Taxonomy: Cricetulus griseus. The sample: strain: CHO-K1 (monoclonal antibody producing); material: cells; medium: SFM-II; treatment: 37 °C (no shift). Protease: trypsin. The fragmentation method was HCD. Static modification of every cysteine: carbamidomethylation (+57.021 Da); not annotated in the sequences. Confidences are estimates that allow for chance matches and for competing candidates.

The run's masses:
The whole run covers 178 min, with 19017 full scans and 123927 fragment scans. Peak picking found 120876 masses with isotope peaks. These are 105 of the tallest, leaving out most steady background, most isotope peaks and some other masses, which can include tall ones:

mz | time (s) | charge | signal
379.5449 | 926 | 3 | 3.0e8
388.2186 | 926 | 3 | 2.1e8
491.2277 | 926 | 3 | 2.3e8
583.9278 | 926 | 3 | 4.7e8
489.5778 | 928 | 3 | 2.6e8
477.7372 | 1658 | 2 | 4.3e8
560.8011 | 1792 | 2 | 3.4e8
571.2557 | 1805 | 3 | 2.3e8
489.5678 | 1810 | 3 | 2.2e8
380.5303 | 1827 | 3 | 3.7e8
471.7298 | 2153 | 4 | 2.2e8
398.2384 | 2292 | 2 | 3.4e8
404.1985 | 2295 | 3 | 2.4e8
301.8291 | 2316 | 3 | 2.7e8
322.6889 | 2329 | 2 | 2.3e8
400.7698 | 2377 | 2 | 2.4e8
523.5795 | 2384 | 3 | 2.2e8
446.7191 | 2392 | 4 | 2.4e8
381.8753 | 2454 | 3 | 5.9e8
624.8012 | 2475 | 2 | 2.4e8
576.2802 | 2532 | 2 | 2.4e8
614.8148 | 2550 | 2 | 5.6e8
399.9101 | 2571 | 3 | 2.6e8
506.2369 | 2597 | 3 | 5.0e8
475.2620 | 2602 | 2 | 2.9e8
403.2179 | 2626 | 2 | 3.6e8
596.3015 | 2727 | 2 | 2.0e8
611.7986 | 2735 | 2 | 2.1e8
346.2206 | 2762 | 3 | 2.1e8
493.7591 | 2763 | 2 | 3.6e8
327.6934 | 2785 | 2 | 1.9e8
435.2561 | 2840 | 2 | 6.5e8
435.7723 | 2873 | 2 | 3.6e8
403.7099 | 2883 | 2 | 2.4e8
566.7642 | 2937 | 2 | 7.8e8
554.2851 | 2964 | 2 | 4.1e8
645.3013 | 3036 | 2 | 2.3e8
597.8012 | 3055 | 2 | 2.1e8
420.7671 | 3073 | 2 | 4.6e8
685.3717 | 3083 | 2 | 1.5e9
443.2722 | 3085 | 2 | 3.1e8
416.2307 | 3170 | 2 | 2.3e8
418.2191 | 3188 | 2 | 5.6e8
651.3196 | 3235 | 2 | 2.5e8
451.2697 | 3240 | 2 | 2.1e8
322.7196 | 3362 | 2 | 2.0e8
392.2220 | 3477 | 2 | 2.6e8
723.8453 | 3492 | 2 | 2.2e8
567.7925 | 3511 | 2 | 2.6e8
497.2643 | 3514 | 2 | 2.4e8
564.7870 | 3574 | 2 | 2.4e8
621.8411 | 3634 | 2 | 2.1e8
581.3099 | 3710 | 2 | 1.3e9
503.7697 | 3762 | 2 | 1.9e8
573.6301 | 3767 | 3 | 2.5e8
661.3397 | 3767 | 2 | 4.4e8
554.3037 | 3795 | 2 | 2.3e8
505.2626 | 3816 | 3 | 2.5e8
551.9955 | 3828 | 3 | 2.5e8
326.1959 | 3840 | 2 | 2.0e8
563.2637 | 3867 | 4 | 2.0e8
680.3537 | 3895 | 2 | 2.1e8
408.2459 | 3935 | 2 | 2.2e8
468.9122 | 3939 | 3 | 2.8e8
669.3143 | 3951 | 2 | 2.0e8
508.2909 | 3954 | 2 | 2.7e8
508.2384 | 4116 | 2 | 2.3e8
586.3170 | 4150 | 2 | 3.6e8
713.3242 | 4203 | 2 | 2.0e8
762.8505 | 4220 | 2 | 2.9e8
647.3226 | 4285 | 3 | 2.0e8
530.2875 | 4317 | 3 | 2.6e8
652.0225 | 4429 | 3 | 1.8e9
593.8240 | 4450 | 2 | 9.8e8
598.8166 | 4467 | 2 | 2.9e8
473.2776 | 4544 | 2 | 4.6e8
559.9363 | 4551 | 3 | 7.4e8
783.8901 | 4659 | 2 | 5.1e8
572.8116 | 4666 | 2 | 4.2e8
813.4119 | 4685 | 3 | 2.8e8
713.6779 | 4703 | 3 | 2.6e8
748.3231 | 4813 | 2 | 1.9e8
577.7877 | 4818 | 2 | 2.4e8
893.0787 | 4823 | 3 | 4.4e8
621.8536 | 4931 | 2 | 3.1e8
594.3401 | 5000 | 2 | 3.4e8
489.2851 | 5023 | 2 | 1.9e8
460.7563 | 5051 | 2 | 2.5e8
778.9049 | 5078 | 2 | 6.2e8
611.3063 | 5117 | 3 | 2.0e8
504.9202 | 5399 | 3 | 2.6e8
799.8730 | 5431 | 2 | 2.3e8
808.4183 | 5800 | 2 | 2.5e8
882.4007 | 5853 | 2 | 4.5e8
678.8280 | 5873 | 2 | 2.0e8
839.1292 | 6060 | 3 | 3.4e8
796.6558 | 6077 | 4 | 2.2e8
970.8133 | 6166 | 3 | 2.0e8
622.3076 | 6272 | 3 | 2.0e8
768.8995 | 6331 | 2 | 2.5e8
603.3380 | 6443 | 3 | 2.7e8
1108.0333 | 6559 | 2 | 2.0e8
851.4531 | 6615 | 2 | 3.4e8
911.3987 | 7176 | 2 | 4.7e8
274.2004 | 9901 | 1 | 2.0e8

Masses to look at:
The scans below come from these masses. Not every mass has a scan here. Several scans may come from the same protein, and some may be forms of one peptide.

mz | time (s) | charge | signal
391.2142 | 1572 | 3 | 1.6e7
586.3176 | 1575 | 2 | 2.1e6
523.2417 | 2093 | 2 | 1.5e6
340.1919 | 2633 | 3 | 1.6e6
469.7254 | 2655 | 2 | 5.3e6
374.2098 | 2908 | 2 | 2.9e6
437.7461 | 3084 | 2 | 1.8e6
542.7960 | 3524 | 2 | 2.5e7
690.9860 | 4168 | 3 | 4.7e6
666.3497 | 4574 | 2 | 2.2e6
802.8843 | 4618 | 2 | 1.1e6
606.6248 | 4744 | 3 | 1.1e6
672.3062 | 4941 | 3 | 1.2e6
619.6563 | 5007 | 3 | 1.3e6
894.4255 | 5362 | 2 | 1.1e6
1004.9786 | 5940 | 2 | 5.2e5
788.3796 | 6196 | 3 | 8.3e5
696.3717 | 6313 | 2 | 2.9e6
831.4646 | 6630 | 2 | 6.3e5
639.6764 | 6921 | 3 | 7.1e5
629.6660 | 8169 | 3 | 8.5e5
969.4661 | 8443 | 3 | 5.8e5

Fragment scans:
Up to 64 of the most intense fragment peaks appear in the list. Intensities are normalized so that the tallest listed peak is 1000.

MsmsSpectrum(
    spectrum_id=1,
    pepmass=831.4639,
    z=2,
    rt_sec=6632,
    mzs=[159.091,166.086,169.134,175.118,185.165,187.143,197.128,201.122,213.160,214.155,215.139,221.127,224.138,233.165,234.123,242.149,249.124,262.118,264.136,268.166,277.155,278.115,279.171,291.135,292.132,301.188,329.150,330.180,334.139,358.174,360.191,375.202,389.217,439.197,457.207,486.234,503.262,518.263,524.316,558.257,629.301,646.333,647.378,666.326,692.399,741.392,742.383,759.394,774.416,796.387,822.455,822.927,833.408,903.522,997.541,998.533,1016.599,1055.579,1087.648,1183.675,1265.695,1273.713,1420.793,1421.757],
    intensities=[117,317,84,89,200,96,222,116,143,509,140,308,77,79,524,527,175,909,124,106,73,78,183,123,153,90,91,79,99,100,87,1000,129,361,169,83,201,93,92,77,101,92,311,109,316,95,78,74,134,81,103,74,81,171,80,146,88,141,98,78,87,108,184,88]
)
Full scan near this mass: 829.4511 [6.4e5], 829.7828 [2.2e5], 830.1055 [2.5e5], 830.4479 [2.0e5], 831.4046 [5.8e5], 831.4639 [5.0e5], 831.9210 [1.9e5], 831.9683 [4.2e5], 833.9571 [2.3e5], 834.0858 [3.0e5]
Fragment assignments:
y2 279.17
y6 647.38
y8 903.52
y9 1016.60
y10 1087.65
y12 1273.71
y13 1420.79
b2 242.15
b3 389.22
b7 759.39
b13^2 692.40
b2-H2O 224.14
b5-NH3 558.26
b6-NH3 629.30
b7-H2O 741.39
b7-NH3 742.38
b9-H2O 997.54
b9-NH3 998.53
b12-NH3 1265.70
a2 214.16
parent-H2O^2 822.46
internal-PGI 268.17
internal-FGE 334.14
Candidate: QIFGEAIKQPGITFI
Match probability: 0.99

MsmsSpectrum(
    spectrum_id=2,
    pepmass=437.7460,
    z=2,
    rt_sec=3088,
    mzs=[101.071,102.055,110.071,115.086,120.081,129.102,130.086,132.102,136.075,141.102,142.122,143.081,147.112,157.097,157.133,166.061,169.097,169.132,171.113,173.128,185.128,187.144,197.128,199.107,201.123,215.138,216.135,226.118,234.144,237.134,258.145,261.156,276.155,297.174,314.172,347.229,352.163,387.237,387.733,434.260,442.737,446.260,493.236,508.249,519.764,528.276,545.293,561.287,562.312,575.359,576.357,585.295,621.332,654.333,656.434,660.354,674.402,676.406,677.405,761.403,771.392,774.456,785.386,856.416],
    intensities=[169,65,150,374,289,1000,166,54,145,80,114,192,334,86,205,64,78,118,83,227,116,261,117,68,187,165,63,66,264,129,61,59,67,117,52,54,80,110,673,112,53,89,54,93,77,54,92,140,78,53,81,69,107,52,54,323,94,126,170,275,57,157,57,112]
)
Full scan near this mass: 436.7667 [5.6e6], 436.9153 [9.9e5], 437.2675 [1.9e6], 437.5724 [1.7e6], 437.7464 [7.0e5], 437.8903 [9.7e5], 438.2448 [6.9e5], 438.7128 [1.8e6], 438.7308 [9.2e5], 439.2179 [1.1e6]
Fragment assignments:
y1 147.11
y2 276.16
y4 446.26
y5 561.29
y6 660.35
y7 761.40
b2 215.14
y1-H2O 129.10
y1-NH3 130.09
y2-H2O 258.15
b2-H2O 197.13
a2 187.14
imm. E 102.06
Candidate: LTVDGLEK
Match probability: 0.99
Looks chimeric with: GVVHDLQQSISK (3+, m/z 437.57): b2 157.10, y2 234.14, y3 347.23, y4 434.26, b5 508.25, b6 621.33

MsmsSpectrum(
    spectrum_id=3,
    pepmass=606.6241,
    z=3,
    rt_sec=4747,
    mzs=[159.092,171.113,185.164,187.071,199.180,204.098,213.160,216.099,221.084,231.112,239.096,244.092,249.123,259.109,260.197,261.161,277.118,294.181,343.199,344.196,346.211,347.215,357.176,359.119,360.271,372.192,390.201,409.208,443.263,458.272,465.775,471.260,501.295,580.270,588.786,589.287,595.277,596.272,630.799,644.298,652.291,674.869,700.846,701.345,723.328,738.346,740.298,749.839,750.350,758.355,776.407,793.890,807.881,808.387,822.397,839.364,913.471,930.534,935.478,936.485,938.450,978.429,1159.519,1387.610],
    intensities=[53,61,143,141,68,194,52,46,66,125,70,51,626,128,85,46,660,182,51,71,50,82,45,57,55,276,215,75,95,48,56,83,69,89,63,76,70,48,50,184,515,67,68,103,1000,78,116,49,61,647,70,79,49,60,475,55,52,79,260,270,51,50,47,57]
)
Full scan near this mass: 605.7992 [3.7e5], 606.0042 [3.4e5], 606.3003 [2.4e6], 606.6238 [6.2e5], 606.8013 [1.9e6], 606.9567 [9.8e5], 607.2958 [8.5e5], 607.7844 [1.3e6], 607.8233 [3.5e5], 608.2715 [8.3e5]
Fragment assignments:
y2 204.10
b6 776.41
b7 913.47
b9 1159.52
b9^2 580.27
b10^2 644.30
b11^2 700.85
b12^2 758.36
b13^2 807.88
y2-NH3 187.07
b12-NH3^2 749.84
imm. W 159.09
b11^2 M+1 701.35
b13^2 M+1 808.39
Candidate: KAYWQVHMDQLDVAN
Match probability: 0.99

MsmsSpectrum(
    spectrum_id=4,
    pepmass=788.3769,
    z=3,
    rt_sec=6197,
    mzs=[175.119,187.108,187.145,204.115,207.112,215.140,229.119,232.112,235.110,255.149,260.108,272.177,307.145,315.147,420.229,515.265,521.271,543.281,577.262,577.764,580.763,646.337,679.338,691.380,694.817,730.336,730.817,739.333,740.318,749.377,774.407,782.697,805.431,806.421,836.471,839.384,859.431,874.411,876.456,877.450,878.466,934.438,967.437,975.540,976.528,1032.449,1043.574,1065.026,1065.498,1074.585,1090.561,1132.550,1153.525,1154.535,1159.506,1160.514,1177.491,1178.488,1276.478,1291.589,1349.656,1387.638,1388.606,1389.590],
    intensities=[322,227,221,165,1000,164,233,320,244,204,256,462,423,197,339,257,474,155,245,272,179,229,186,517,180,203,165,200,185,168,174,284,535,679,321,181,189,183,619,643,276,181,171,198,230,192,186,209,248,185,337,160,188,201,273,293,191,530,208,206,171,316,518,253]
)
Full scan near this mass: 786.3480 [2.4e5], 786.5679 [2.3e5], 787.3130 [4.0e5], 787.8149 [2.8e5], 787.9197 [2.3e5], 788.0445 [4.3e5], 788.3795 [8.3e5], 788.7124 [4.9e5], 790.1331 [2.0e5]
Fragment assignments:
y2 307.15
y3 420.23
y4 521.27
y6 691.38
y7 805.43
y8 876.46
y9 975.54
y10 1090.56
b2 235.11
b9 1159.51
b11 1387.64
y8-NH3 859.43
a2 207.11
b9 M+1 1160.51
Candidate: AYWQVHMDQLDVANGLTLCK picked at isotope +1
Match probability: 0.45
Alternative assignments: AYWQVHMDQ[Deamidated]LDVANGLTLCK - 0.15; AYWQVHMDQLDVAN[Deamidated]GLTLCK - 0.10; AYWQ[Deamidated]VHMDQLDVANGLTLCK - 0.10; something unlisted - 0.20

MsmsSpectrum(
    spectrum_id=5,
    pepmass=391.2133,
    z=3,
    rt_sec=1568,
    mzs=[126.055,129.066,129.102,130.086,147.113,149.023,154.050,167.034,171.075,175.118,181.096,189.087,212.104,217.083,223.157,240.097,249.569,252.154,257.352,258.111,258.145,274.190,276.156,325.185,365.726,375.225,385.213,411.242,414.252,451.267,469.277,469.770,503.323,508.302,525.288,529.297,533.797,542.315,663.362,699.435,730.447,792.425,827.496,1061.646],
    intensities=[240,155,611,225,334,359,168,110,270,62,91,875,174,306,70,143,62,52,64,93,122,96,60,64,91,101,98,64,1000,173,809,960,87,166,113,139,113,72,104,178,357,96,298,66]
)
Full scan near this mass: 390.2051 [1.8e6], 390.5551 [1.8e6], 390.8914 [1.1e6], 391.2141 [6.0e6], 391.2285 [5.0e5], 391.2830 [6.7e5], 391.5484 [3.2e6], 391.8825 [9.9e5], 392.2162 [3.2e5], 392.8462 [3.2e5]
Fragment assignments:
y1 147.11
y2 276.16
y3 375.23
y4 503.32
y7 730.45
y7^2 365.73
y8 827.50
y8^2 414.25
b2 217.08
y1-H2O 129.10
y1-NH3 130.09
y2-H2O 258.15
y9-H2O^2 469.28
y9-NH3^2 469.77
y10-H2O^2 533.80
a2 189.09
parent-H2O^3 385.21
internal-PGG 212.10
internal-EQ-H2O 240.10
internal-EQ 258.11
internal-PGGL 325.19
Candidate: SEQPGGLKVEK
Match probability: 0.99

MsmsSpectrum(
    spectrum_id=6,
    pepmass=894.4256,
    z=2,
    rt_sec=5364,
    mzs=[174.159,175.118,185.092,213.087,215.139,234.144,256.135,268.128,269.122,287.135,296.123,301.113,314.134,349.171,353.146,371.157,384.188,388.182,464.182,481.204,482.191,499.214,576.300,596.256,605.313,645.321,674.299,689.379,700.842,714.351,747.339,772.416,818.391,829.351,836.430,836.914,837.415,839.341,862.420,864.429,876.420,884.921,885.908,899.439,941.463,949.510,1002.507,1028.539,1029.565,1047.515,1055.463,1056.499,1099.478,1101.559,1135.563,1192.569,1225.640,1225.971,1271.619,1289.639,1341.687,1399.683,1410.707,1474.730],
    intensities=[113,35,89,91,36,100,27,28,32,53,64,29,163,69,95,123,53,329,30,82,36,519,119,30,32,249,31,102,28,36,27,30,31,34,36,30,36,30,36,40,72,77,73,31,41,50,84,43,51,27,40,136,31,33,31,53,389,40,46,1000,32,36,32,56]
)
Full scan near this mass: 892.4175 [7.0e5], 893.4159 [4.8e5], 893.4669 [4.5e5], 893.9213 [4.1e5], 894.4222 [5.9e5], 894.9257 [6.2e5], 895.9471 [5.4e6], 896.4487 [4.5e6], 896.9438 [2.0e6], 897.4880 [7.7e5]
Fragment assignments:
y2 234.14
y3 349.17
y6 576.30
y7 689.38
y8 836.43
y9 949.51
y11 1135.56
y12 1192.57
y13 1289.64
y13^2 645.32
y15 1474.73
y17^2 836.91
b2 213.09
b3 314.13
b4 371.16
b5 499.21
b6 596.26
b9 839.34
b11 1099.48
y8-CH4SO 772.42
y8-H2O 818.39
y13-CH4SO 1225.64
y13-H2O 1271.62
y14-H2O 1399.68
y14-NH3^2 700.84
b3-H2O 296.12
b4-H2O 353.15
b5-H2O 481.20
b5-NH3 482.19
a2 185.09
parent-NH3^2 885.91
internal-TGQ-H2O 269.12
internal-TGQ 287.14
internal-PTGQ 384.19
y17^2 M+1 837.42
Candidate: DPTGQPGGELM[Oxidation]LGGIDSK
Match probability: 0.99

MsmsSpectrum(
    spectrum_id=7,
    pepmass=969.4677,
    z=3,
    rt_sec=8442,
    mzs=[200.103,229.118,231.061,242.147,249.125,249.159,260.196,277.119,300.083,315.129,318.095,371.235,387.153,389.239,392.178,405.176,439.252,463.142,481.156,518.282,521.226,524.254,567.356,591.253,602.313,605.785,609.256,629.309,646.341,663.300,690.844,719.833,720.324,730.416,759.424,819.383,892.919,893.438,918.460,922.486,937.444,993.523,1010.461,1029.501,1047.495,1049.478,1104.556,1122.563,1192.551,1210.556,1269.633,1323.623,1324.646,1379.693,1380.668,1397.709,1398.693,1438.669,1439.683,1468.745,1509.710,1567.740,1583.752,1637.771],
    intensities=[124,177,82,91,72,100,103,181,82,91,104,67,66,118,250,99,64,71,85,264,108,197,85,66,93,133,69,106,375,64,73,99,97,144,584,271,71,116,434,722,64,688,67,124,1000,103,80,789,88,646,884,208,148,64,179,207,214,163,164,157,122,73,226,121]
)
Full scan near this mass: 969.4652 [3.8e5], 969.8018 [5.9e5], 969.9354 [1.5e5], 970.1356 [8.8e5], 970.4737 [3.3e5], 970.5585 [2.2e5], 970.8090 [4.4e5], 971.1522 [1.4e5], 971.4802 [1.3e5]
Fragment assignments:
y2 260.20
y3 389.24
y4 518.28
y5 646.34
y6 759.42
y7 922.49
y8 993.52
y9 1122.56
y10 1269.63
y11 1397.71
y12 1468.75
y13 1583.75
b2 231.06
b3 318.10
b4 481.16
b5 609.26
b7 819.38
b8 918.46
b9 1047.50
b9^2 524.25
b10 1210.56
b10^2 605.79
b11 1323.62
b12 1438.67
b12^2 719.83
b13 1509.71
b14 1637.77
b15^2 892.92
b23^2 1380.67
y3-H2O 371.24
y5-NH3 629.31
y9-H2O 1104.56
y11-H2O 1379.69
y11-NH3^2 690.84
b3-H2O 300.08
b4-H2O 463.14
b9-H2O 1029.50
b10-H2O 1192.55
internal-AQ 200.10
internal-VE 229.12
internal-LQ 242.15
internal-FE-CO 249.13
internal-FE 277.12
internal-DAQ 315.13
internal-QEE 387.15
internal-VEY 392.18
internal-QFE 405.18
internal-PIVE 439.25
internal-EYID 521.23
b12 M+1 1439.68
Candidate: DDSYKPIVEYIDAQFEAYLQEELK
Match probability: 0.99

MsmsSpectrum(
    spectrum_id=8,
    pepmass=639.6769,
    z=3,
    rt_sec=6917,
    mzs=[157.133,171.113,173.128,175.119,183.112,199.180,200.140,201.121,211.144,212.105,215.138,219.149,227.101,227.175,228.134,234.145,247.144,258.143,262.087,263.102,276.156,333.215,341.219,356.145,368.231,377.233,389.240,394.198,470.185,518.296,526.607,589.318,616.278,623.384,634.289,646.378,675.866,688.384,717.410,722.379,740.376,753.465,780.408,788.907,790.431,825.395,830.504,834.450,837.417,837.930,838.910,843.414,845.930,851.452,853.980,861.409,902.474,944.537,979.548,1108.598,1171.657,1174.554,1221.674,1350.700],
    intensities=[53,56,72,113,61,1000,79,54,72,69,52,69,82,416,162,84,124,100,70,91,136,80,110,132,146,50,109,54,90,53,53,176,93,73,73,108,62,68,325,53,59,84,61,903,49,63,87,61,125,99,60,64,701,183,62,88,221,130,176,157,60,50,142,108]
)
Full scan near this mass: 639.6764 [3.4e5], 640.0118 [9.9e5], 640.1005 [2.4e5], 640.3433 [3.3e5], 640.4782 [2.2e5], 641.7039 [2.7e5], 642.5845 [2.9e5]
Fragment assignments:
y2 276.16
y3 389.24
y5 589.32
y6 688.38
y7 851.45
y8 979.55
y9 1108.60
y10 1221.67
y11 1350.70
y11^2 675.87
y12^2 740.38
y13^2 788.91
y14^2 845.93
y15^2 902.47
b2 227.18
b3 341.22
y2-H2O 258.14
y14-NH3^2 837.42
a2 199.18
internal-VA 171.11
internal-LN-CO 200.14
internal-NP 212.11
internal-PE 227.10
internal-LN 228.13
internal-PEE 356.15
internal-NPEE 470.19
Candidate: ILNPEEIEKYVAEIEK
Match probability: 0.99

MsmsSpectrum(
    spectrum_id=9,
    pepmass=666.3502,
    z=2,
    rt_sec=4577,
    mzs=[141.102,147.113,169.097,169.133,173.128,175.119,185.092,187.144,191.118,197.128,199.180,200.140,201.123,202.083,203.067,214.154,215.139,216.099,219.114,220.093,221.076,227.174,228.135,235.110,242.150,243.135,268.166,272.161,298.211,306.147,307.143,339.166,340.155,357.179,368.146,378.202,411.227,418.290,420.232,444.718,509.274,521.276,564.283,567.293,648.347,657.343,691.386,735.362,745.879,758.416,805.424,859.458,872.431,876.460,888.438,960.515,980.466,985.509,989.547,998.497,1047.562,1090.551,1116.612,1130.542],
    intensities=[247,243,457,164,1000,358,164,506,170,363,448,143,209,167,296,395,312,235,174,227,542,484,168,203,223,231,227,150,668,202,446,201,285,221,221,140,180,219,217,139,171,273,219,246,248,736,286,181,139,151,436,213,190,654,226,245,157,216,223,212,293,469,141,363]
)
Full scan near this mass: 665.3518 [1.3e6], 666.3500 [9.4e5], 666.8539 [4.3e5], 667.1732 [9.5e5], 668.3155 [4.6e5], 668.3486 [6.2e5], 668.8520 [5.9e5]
Fragment assignments:
y1 147.11
y2 307.14
y3 420.23
y4 521.28
y6 691.39
y7 805.42
y8 876.46
y10 1090.55
b2 242.15
b3 357.18
b3-H2O 339.17
b3-NH3 340.16
b5-H2O 509.27
a2 214.15
parent-H2O^2 657.34
internal-GLT 272.16
Candidate: QLDVANGLTLCK
Match probability: 0.99

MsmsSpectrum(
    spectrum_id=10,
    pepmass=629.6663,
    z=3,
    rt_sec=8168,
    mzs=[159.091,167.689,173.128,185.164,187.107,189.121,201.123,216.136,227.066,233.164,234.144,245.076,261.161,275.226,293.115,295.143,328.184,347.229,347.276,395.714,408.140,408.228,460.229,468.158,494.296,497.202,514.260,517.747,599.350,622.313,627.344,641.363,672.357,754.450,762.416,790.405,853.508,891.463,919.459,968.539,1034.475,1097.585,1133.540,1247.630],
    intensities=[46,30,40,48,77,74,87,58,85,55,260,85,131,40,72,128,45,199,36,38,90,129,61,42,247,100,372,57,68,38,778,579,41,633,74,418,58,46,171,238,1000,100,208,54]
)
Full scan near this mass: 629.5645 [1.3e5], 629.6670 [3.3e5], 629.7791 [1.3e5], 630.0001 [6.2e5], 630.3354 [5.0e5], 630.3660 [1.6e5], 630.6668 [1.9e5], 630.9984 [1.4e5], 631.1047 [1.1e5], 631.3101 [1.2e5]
Fragment assignments:
y2 234.14
y3 347.23
y4 494.30
y5 641.36
y6 754.45
y7 853.51
y8 968.54
y9 1097.59
b4 514.26
b5 627.34
b6 790.41
b6^2 395.71
b7 919.46
b7^2 460.23
b8 1034.48
b8^2 517.75
b9 1133.54
y2-H2O 216.14
y10-NH3^2 622.31
a5 599.35
a6 762.42
internal-LS-CO 173.13
internal-LS 201.12
internal-ED-H2O 227.07
internal-LF-CO 233.16
internal-ED 245.08
internal-LF 261.16
internal-YE 293.12
internal-FF 295.14
internal-DVL 328.18
internal-YED 408.14
internal-LFF 408.23
Candidate: DRLEIYEDVLFFLSK
Match probability: 0.99

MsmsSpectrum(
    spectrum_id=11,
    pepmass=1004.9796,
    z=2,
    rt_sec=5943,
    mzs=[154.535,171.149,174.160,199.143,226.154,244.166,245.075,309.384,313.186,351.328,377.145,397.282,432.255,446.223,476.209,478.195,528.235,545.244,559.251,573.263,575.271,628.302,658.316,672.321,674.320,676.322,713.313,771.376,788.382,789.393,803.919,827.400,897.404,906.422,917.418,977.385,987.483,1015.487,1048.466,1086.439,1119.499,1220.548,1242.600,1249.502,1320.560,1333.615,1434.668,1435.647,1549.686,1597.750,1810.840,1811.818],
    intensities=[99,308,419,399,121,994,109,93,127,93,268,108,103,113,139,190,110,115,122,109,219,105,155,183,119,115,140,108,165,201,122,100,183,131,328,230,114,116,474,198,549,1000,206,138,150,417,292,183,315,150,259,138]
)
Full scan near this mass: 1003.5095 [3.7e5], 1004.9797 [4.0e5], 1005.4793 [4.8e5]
Fragment assignments:
y2 244.17
y4 446.22
y7 788.38
y8 917.42
y9 1048.47
y10 1119.50
y11 1220.55
y12 1333.62
y14 1549.69
y17 1810.84
b2 199.14
b4 313.19
b6 575.27
b7 676.32
b14 1434.67
y2-H2O 226.15
y17-NH3^2 897.40
b7-H2O 658.32
a2 171.15
internal-GGFD 377.15
Candidate: VVGGFDTLTAMENVESDPK
Match probability: 0.99

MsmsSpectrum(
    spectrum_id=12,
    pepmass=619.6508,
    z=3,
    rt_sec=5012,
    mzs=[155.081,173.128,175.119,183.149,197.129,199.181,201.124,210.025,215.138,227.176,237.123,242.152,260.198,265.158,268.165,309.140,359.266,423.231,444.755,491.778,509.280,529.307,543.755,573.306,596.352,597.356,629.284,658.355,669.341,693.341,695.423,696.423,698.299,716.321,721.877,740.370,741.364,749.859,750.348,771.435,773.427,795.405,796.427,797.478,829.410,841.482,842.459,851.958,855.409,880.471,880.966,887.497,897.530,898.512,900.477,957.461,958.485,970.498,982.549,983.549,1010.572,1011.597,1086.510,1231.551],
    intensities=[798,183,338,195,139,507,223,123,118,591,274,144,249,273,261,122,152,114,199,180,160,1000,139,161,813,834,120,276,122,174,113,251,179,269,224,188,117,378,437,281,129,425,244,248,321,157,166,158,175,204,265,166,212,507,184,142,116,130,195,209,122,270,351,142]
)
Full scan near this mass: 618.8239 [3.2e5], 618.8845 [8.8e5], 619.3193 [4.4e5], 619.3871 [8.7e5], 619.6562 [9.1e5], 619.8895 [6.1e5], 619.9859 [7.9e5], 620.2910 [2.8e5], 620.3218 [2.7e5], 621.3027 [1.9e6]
Fragment assignments:
y1 175.12
y5 529.31
y5^2 265.16
y6 658.36
y7 771.44
y8 900.48
b5 629.28
b6 716.32
b7 829.41
b8 957.46
b9 1086.51
b9^2 543.76
internal-PAV 268.17
Candidate: DREDISLQELEPAVSR
Match probability: 0.99

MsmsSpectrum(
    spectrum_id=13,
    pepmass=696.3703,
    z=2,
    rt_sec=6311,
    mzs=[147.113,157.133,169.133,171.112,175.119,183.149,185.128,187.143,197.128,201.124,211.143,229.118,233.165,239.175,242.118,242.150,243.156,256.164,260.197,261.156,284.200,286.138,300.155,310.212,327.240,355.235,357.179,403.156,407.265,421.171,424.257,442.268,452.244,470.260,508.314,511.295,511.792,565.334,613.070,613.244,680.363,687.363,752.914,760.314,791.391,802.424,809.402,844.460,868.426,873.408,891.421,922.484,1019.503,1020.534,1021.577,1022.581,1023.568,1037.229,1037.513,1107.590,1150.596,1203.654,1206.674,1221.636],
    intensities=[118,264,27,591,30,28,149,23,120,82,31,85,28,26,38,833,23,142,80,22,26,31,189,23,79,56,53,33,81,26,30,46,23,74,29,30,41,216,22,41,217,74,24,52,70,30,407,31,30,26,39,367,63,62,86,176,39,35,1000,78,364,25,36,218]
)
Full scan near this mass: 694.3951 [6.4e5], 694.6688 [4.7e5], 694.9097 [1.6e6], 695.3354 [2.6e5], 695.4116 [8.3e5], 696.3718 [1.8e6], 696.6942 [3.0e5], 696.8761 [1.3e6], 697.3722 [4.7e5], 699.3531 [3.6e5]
Fragment assignments:
y1 147.11
y2 260.20
y3 407.27
y4 508.31
y5 565.33
y6 680.36
y7 809.40
y8 922.48
y9 1037.51
y10 1150.60
y11 1221.64
b2 171.11
b3 242.15
b4 355.24
b5 470.26
y7-H2O 791.39
y9-H2O 1019.50
a4 327.24
a5 442.27
parent-H2O^2 687.36
internal-LA-CO 157.13
internal-LA 185.13
internal-LD-CO 201.12
internal-LD 229.12
internal-ALD 300.16
internal-DGTF 421.17
Candidate: GLALDLEDGTFIK
Match probability: 0.99

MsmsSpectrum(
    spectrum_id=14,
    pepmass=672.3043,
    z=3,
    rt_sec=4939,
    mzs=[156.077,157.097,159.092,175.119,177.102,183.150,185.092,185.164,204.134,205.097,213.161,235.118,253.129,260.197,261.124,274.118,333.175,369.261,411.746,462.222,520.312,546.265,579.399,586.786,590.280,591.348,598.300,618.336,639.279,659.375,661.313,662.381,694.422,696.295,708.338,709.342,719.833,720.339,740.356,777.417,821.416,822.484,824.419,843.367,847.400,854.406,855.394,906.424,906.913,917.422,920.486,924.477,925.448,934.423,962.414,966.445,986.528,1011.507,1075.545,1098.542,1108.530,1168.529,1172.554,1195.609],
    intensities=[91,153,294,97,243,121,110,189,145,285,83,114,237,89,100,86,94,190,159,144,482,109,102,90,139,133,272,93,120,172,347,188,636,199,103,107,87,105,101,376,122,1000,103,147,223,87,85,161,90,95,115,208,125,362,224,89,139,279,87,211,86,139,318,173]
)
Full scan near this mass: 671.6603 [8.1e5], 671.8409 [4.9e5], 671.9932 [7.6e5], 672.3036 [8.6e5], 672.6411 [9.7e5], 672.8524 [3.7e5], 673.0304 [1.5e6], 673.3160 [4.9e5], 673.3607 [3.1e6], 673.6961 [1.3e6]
Fragment assignments:
y2 204.13
y3 333.18
y4 462.22
y5 590.28
y6 661.31
y7 847.40
y8 962.41
y10 1172.55
y10^2 586.79
y12^2 719.83
y17^2 934.42
b2 205.10
b8 843.37
b11 1168.53
b3-H2O 274.12
a2 177.10
imm. W 159.09
y12^2 M+1 720.34
Candidate: FGSDGLHEPLDWAQEEGK
Match probability: 0.99
Looks chimeric with: VIRPLDQPSSFDAAPYIK (3+, m/z 673.03): b2 213.16, y2 260.20, b3 369.26, y4 520.31, b5 579.40, y5 591.35, b6 694.42, y7 777.42, b7 822.48, y8 924.48, y10 1098.54

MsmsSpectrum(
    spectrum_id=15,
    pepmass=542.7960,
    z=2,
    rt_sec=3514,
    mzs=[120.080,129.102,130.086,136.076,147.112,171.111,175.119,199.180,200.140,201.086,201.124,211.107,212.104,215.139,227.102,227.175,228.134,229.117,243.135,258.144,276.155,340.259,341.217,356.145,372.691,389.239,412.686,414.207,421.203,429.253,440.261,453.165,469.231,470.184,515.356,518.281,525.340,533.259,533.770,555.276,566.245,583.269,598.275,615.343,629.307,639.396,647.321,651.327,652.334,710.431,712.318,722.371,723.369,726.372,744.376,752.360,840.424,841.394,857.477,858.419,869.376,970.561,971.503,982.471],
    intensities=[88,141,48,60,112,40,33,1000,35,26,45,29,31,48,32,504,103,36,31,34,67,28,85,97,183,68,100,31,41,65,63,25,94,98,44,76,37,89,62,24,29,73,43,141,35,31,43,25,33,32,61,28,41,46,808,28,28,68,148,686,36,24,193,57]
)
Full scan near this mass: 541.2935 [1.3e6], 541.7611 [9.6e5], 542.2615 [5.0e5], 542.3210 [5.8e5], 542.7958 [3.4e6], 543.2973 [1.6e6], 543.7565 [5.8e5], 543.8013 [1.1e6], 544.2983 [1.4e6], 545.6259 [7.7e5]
Relative to scan 8, the neutral mass is about 832.43 Da lighter. The peaks in common include that scan's b2, b3, y2 and y3. Moved by the same mass, divided by the ion's charge: scan 8's y8 to 147.11 (y1 here), y11 to 518.28 (y4 here), y13^2 to 372.69 (y6^2 here).
Fragment assignments:
y1 147.11
y2 276.16
y3 389.24
y4 518.28
y5 647.32
y6 744.38
y6^2 372.69
y7 858.42
y8 971.50
b2 227.18
b3 341.22
y1-H2O 129.10
y1-NH3 130.09
y2-H2O 258.14
y5-H2O 629.31
y6-H2O 726.37
y7-NH3 841.39
y7-NH3^2 421.20
a2 199.18
internal-LN-CO 200.14
internal-NP 212.10
internal-EI-CO 215.14
internal-PE 227.10
internal-LN 228.13
internal-EI 243.14
internal-PEE 356.15
internal-PEEI 469.23
internal-NPEE 470.18
internal-PEEIE 598.28
Candidate: ILNPEEIEK
Match probability: 0.99

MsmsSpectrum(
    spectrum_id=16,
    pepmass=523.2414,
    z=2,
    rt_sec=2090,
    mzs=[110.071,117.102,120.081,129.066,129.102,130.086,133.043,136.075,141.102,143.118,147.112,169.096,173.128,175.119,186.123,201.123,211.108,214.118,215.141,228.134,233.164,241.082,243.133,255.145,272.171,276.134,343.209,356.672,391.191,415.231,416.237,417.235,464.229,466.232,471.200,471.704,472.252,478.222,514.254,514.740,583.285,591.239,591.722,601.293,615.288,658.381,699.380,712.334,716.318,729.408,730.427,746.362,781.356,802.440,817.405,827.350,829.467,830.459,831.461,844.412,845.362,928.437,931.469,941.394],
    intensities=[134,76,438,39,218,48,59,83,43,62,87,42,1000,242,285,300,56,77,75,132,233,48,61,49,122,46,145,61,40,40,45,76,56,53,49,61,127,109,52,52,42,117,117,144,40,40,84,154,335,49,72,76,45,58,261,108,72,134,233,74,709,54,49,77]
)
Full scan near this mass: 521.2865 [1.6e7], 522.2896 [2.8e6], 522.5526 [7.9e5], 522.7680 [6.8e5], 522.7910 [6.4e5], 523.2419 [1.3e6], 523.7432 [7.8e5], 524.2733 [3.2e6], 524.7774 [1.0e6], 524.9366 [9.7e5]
Fragment assignments:
y1 175.12
y2 272.17
y3 343.21
y4 472.25
y5 601.29
y6 716.32
y7 845.36
b2 201.12
y2-NH3 255.15
y5-H2O 583.29
y7-H2O 827.35
a2 173.13
internal-AP-CO 141.10
internal-AP 169.10
internal-LE 243.13
Candidate: SLEDEEAPR
Match probability: 0.99

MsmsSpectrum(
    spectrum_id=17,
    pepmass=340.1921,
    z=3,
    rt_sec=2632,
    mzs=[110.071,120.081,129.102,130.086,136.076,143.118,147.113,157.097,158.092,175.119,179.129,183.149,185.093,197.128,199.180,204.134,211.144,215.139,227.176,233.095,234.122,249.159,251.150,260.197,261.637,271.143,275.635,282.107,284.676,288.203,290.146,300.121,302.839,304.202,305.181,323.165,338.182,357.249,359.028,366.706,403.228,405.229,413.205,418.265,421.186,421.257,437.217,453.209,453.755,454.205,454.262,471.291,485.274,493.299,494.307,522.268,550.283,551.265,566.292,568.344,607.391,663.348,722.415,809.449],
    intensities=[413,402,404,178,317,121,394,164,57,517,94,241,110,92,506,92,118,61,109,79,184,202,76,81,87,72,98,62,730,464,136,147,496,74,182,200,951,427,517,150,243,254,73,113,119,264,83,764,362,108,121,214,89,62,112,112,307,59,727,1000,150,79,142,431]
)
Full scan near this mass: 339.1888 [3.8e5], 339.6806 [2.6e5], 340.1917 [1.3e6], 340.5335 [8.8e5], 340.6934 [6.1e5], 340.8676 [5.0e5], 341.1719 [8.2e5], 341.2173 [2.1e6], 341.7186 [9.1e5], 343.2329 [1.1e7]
Fragment assignments:
y1 175.12
y4 522.27
y4^2 261.64
b2 157.10
b6 568.34
y1-NH3 158.09
a2 129.10
imm. F 120.08
Candidate: GVILNAFER
Match probability: 0.85
Alternative assignments: something unlisted - 0.15

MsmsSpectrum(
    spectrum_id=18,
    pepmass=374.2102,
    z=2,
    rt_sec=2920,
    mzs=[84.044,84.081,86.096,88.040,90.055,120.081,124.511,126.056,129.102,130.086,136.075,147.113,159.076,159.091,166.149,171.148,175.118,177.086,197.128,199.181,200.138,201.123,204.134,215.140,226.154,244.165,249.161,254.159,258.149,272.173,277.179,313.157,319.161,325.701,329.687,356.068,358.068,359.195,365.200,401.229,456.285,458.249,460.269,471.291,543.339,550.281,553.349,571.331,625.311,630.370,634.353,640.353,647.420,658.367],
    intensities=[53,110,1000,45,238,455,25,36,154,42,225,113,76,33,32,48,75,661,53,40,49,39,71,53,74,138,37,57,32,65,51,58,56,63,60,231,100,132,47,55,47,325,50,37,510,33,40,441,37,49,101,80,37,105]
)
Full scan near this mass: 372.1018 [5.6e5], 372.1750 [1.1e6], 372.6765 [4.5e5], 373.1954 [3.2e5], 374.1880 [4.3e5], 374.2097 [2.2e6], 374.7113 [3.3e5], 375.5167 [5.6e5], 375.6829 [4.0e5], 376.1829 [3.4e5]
Fragment assignments:
y1 90.06
y2 177.09
b2 254.16
b3 401.23
b4 458.25
b5 571.33
b6 658.37
b6^2 329.69
y2-H2O 159.08
b6-H2O 640.35
a5 543.34
a6 630.37
parent-H2O^2 365.20
internal-IS 201.12
imm. L/I 86.10
imm. F 120.08
Candidate: RPFGISA
Match probability: 0.90

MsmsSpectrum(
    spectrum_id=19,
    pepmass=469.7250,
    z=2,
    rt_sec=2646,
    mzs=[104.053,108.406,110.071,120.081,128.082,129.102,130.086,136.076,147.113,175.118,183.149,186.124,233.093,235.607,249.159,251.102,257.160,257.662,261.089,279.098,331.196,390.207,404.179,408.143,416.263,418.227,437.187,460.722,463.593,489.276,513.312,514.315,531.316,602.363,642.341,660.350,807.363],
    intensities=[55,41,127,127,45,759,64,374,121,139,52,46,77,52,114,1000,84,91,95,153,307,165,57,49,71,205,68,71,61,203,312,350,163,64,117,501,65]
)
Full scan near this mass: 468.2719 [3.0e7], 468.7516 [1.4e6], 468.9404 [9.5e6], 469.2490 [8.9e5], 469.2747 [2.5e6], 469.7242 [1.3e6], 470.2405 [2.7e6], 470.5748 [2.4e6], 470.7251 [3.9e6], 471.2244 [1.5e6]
Fragment assignments:
y1 147.11
y3 331.20
y4 418.23
y5 531.32
y6 660.35
b2 279.10
b3 408.14
y1-H2O 129.10
y1-NH3 130.09
y5-H2O 513.31
y5-H2O^2 257.16
y6-H2O 642.34
b2-H2O 261.09
a2 251.10
parent-H2O^2 460.72
imm. Y 136.08
Candidate: DYELSPSK
Match probability: 0.99
Looks chimeric with: GHNQPCLLVGTGR (3+, m/z 470.24): y1 175.12, y4 390.21, b4 437.19, y5 489.28, y6 602.36

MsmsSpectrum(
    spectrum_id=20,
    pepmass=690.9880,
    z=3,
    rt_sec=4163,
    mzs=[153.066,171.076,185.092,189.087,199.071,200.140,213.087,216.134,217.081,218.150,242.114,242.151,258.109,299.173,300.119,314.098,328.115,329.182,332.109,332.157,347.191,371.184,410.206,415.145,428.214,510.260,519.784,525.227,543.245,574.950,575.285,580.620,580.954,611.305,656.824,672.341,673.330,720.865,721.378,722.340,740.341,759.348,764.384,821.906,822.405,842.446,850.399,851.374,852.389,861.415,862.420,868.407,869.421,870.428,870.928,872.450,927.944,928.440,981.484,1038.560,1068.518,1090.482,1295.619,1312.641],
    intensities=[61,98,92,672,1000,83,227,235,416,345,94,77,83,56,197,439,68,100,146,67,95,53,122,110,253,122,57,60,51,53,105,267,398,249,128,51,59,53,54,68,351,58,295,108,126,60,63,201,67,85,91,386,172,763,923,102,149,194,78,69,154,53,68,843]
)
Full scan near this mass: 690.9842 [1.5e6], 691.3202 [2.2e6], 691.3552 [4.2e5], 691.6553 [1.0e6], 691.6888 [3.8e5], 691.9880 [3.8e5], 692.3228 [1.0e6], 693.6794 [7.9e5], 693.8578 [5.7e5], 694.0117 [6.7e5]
Fragment assignments:
y2 218.15
y3 347.19
y4 510.26
y5 611.31
y6 740.34
y7 868.41
y8 981.48
y9 1068.52
y11 1312.64
y11^2 656.82
y12^2 720.87
y13^2 764.38
y14^2 821.91
y15^2 870.43
y15^3 580.62
y16^2 927.94
b2 217.08
b3 332.11
b10 1090.48
y2-H2O 200.14
y3-H2O 329.18
y6-H2O 722.34
y7-H2O 850.40
y7-NH3 851.37
y11-NH3 1295.62
y15-H2O^2 861.42
b2-H2O 199.07
b3-H2O 314.10
a2 189.09
internal-DP-CO 185.09
internal-DP 213.09
internal-SK 216.13
internal-LQ 242.15
internal-QE 258.11
internal-PDS 300.12
internal-DPD 328.12
internal-PFS 332.16
internal-DPDS 415.15
internal-PDSK 428.21
y15^3 M+1 580.95
y14^2 M+1 822.41
y15^2 M+1 870.93
y16^2 M+1 928.44
Candidate: DTDPDSKPFSLQETYEAK
Match probability: 0.99

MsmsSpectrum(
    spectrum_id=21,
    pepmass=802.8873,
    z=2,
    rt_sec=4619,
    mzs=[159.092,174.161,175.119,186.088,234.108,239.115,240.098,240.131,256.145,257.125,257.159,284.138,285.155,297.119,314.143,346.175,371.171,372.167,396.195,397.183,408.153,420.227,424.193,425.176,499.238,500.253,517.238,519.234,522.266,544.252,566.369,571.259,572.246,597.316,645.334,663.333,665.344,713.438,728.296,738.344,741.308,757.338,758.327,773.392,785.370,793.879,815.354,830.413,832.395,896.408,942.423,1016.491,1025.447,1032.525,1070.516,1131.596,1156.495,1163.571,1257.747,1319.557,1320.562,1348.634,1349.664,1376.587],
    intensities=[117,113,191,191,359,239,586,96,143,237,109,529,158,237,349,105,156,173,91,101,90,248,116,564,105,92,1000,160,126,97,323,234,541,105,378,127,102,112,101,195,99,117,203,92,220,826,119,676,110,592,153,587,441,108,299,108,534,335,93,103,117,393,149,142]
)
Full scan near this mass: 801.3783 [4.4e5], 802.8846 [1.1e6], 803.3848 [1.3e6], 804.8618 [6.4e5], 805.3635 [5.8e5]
Fragment assignments: -
Candidate: no confident match

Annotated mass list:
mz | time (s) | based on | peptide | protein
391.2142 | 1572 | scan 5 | SEQPGGLKVEK | Ctsd
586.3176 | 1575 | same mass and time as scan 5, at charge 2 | SEQPGGLKVEK | Ctsd
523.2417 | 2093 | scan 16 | SLEDEEAPR | Pus1
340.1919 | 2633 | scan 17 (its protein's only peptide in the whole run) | GVILNAFER | Mep1b (rests on one peptide)
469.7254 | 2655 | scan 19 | DYELSPSK | Ctsd
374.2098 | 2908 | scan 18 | RPFGISA | Psma7
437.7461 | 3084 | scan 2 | LTVDGLEK | Mapre3
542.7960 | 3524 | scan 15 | ILNPEEIEK | Psma7
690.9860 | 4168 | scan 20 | DTDPDSKPFSLQETYEAK | Septin11
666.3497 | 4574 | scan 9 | QLDVANGLTLCK | Ctsd
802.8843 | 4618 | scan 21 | not assigned | -
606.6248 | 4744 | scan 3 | KAYWQVHMDQLDVAN | Ctsd
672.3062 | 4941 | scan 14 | FGSDGLHEPLDWAQEEGK | Pus1
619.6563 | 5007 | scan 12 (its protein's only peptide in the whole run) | DREDISLQELEPAVSR | Tor2a (rests on one peptide)
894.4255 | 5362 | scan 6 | DPTGQPGGELM[Oxidation]LGGIDSK | Ctsd
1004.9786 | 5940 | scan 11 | VVGGFDTLTAMENVESDPK | Ppil2
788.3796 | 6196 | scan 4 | AYWQVHMDQLDVANGLTLCK picked at isotope +1 (modification uncertain) | Ctsd
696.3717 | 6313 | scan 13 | GLALDLEDGTFIK | Nt5dc1
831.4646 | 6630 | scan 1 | QIFGEAIKQPGITFI | Ctsd
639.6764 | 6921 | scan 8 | ILNPEEIEKYVAEIEK | Psma7
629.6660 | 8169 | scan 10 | DRLEIYEDVLFFLSK | Prpf40a
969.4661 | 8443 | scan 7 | DDSYKPIVEYIDAQFEAYLQEELK | Septin11

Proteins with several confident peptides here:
- Scans 1, 3, 4, 5, 6, 9 and 19: 7 peptides of Cathepsin D (Ctsd, G3I4W7). These scans cover residues 162-187, 232-249, 263-283 and 342-349 of its 408 residues.
- Scans 7 and 20: 2 peptides of Septin (Septin11, A0A9J7J874). These scans cover residues 113-136 and 311-328 of its 464 residues.
- Scans 8, 15 and 18: 3 peptides of Proteasome subunit alpha type (Psma7, A0A3L7HJ58). These scans cover residues 125-131 and 219-234 of its 248 residues.
- Scans 14 and 16: 2 peptides of Pseudouridylate synthase 1 homolog (Pus1, A0A8C2MLU4). These scans cover residues 67-75 and 356-373 of its 436 residues.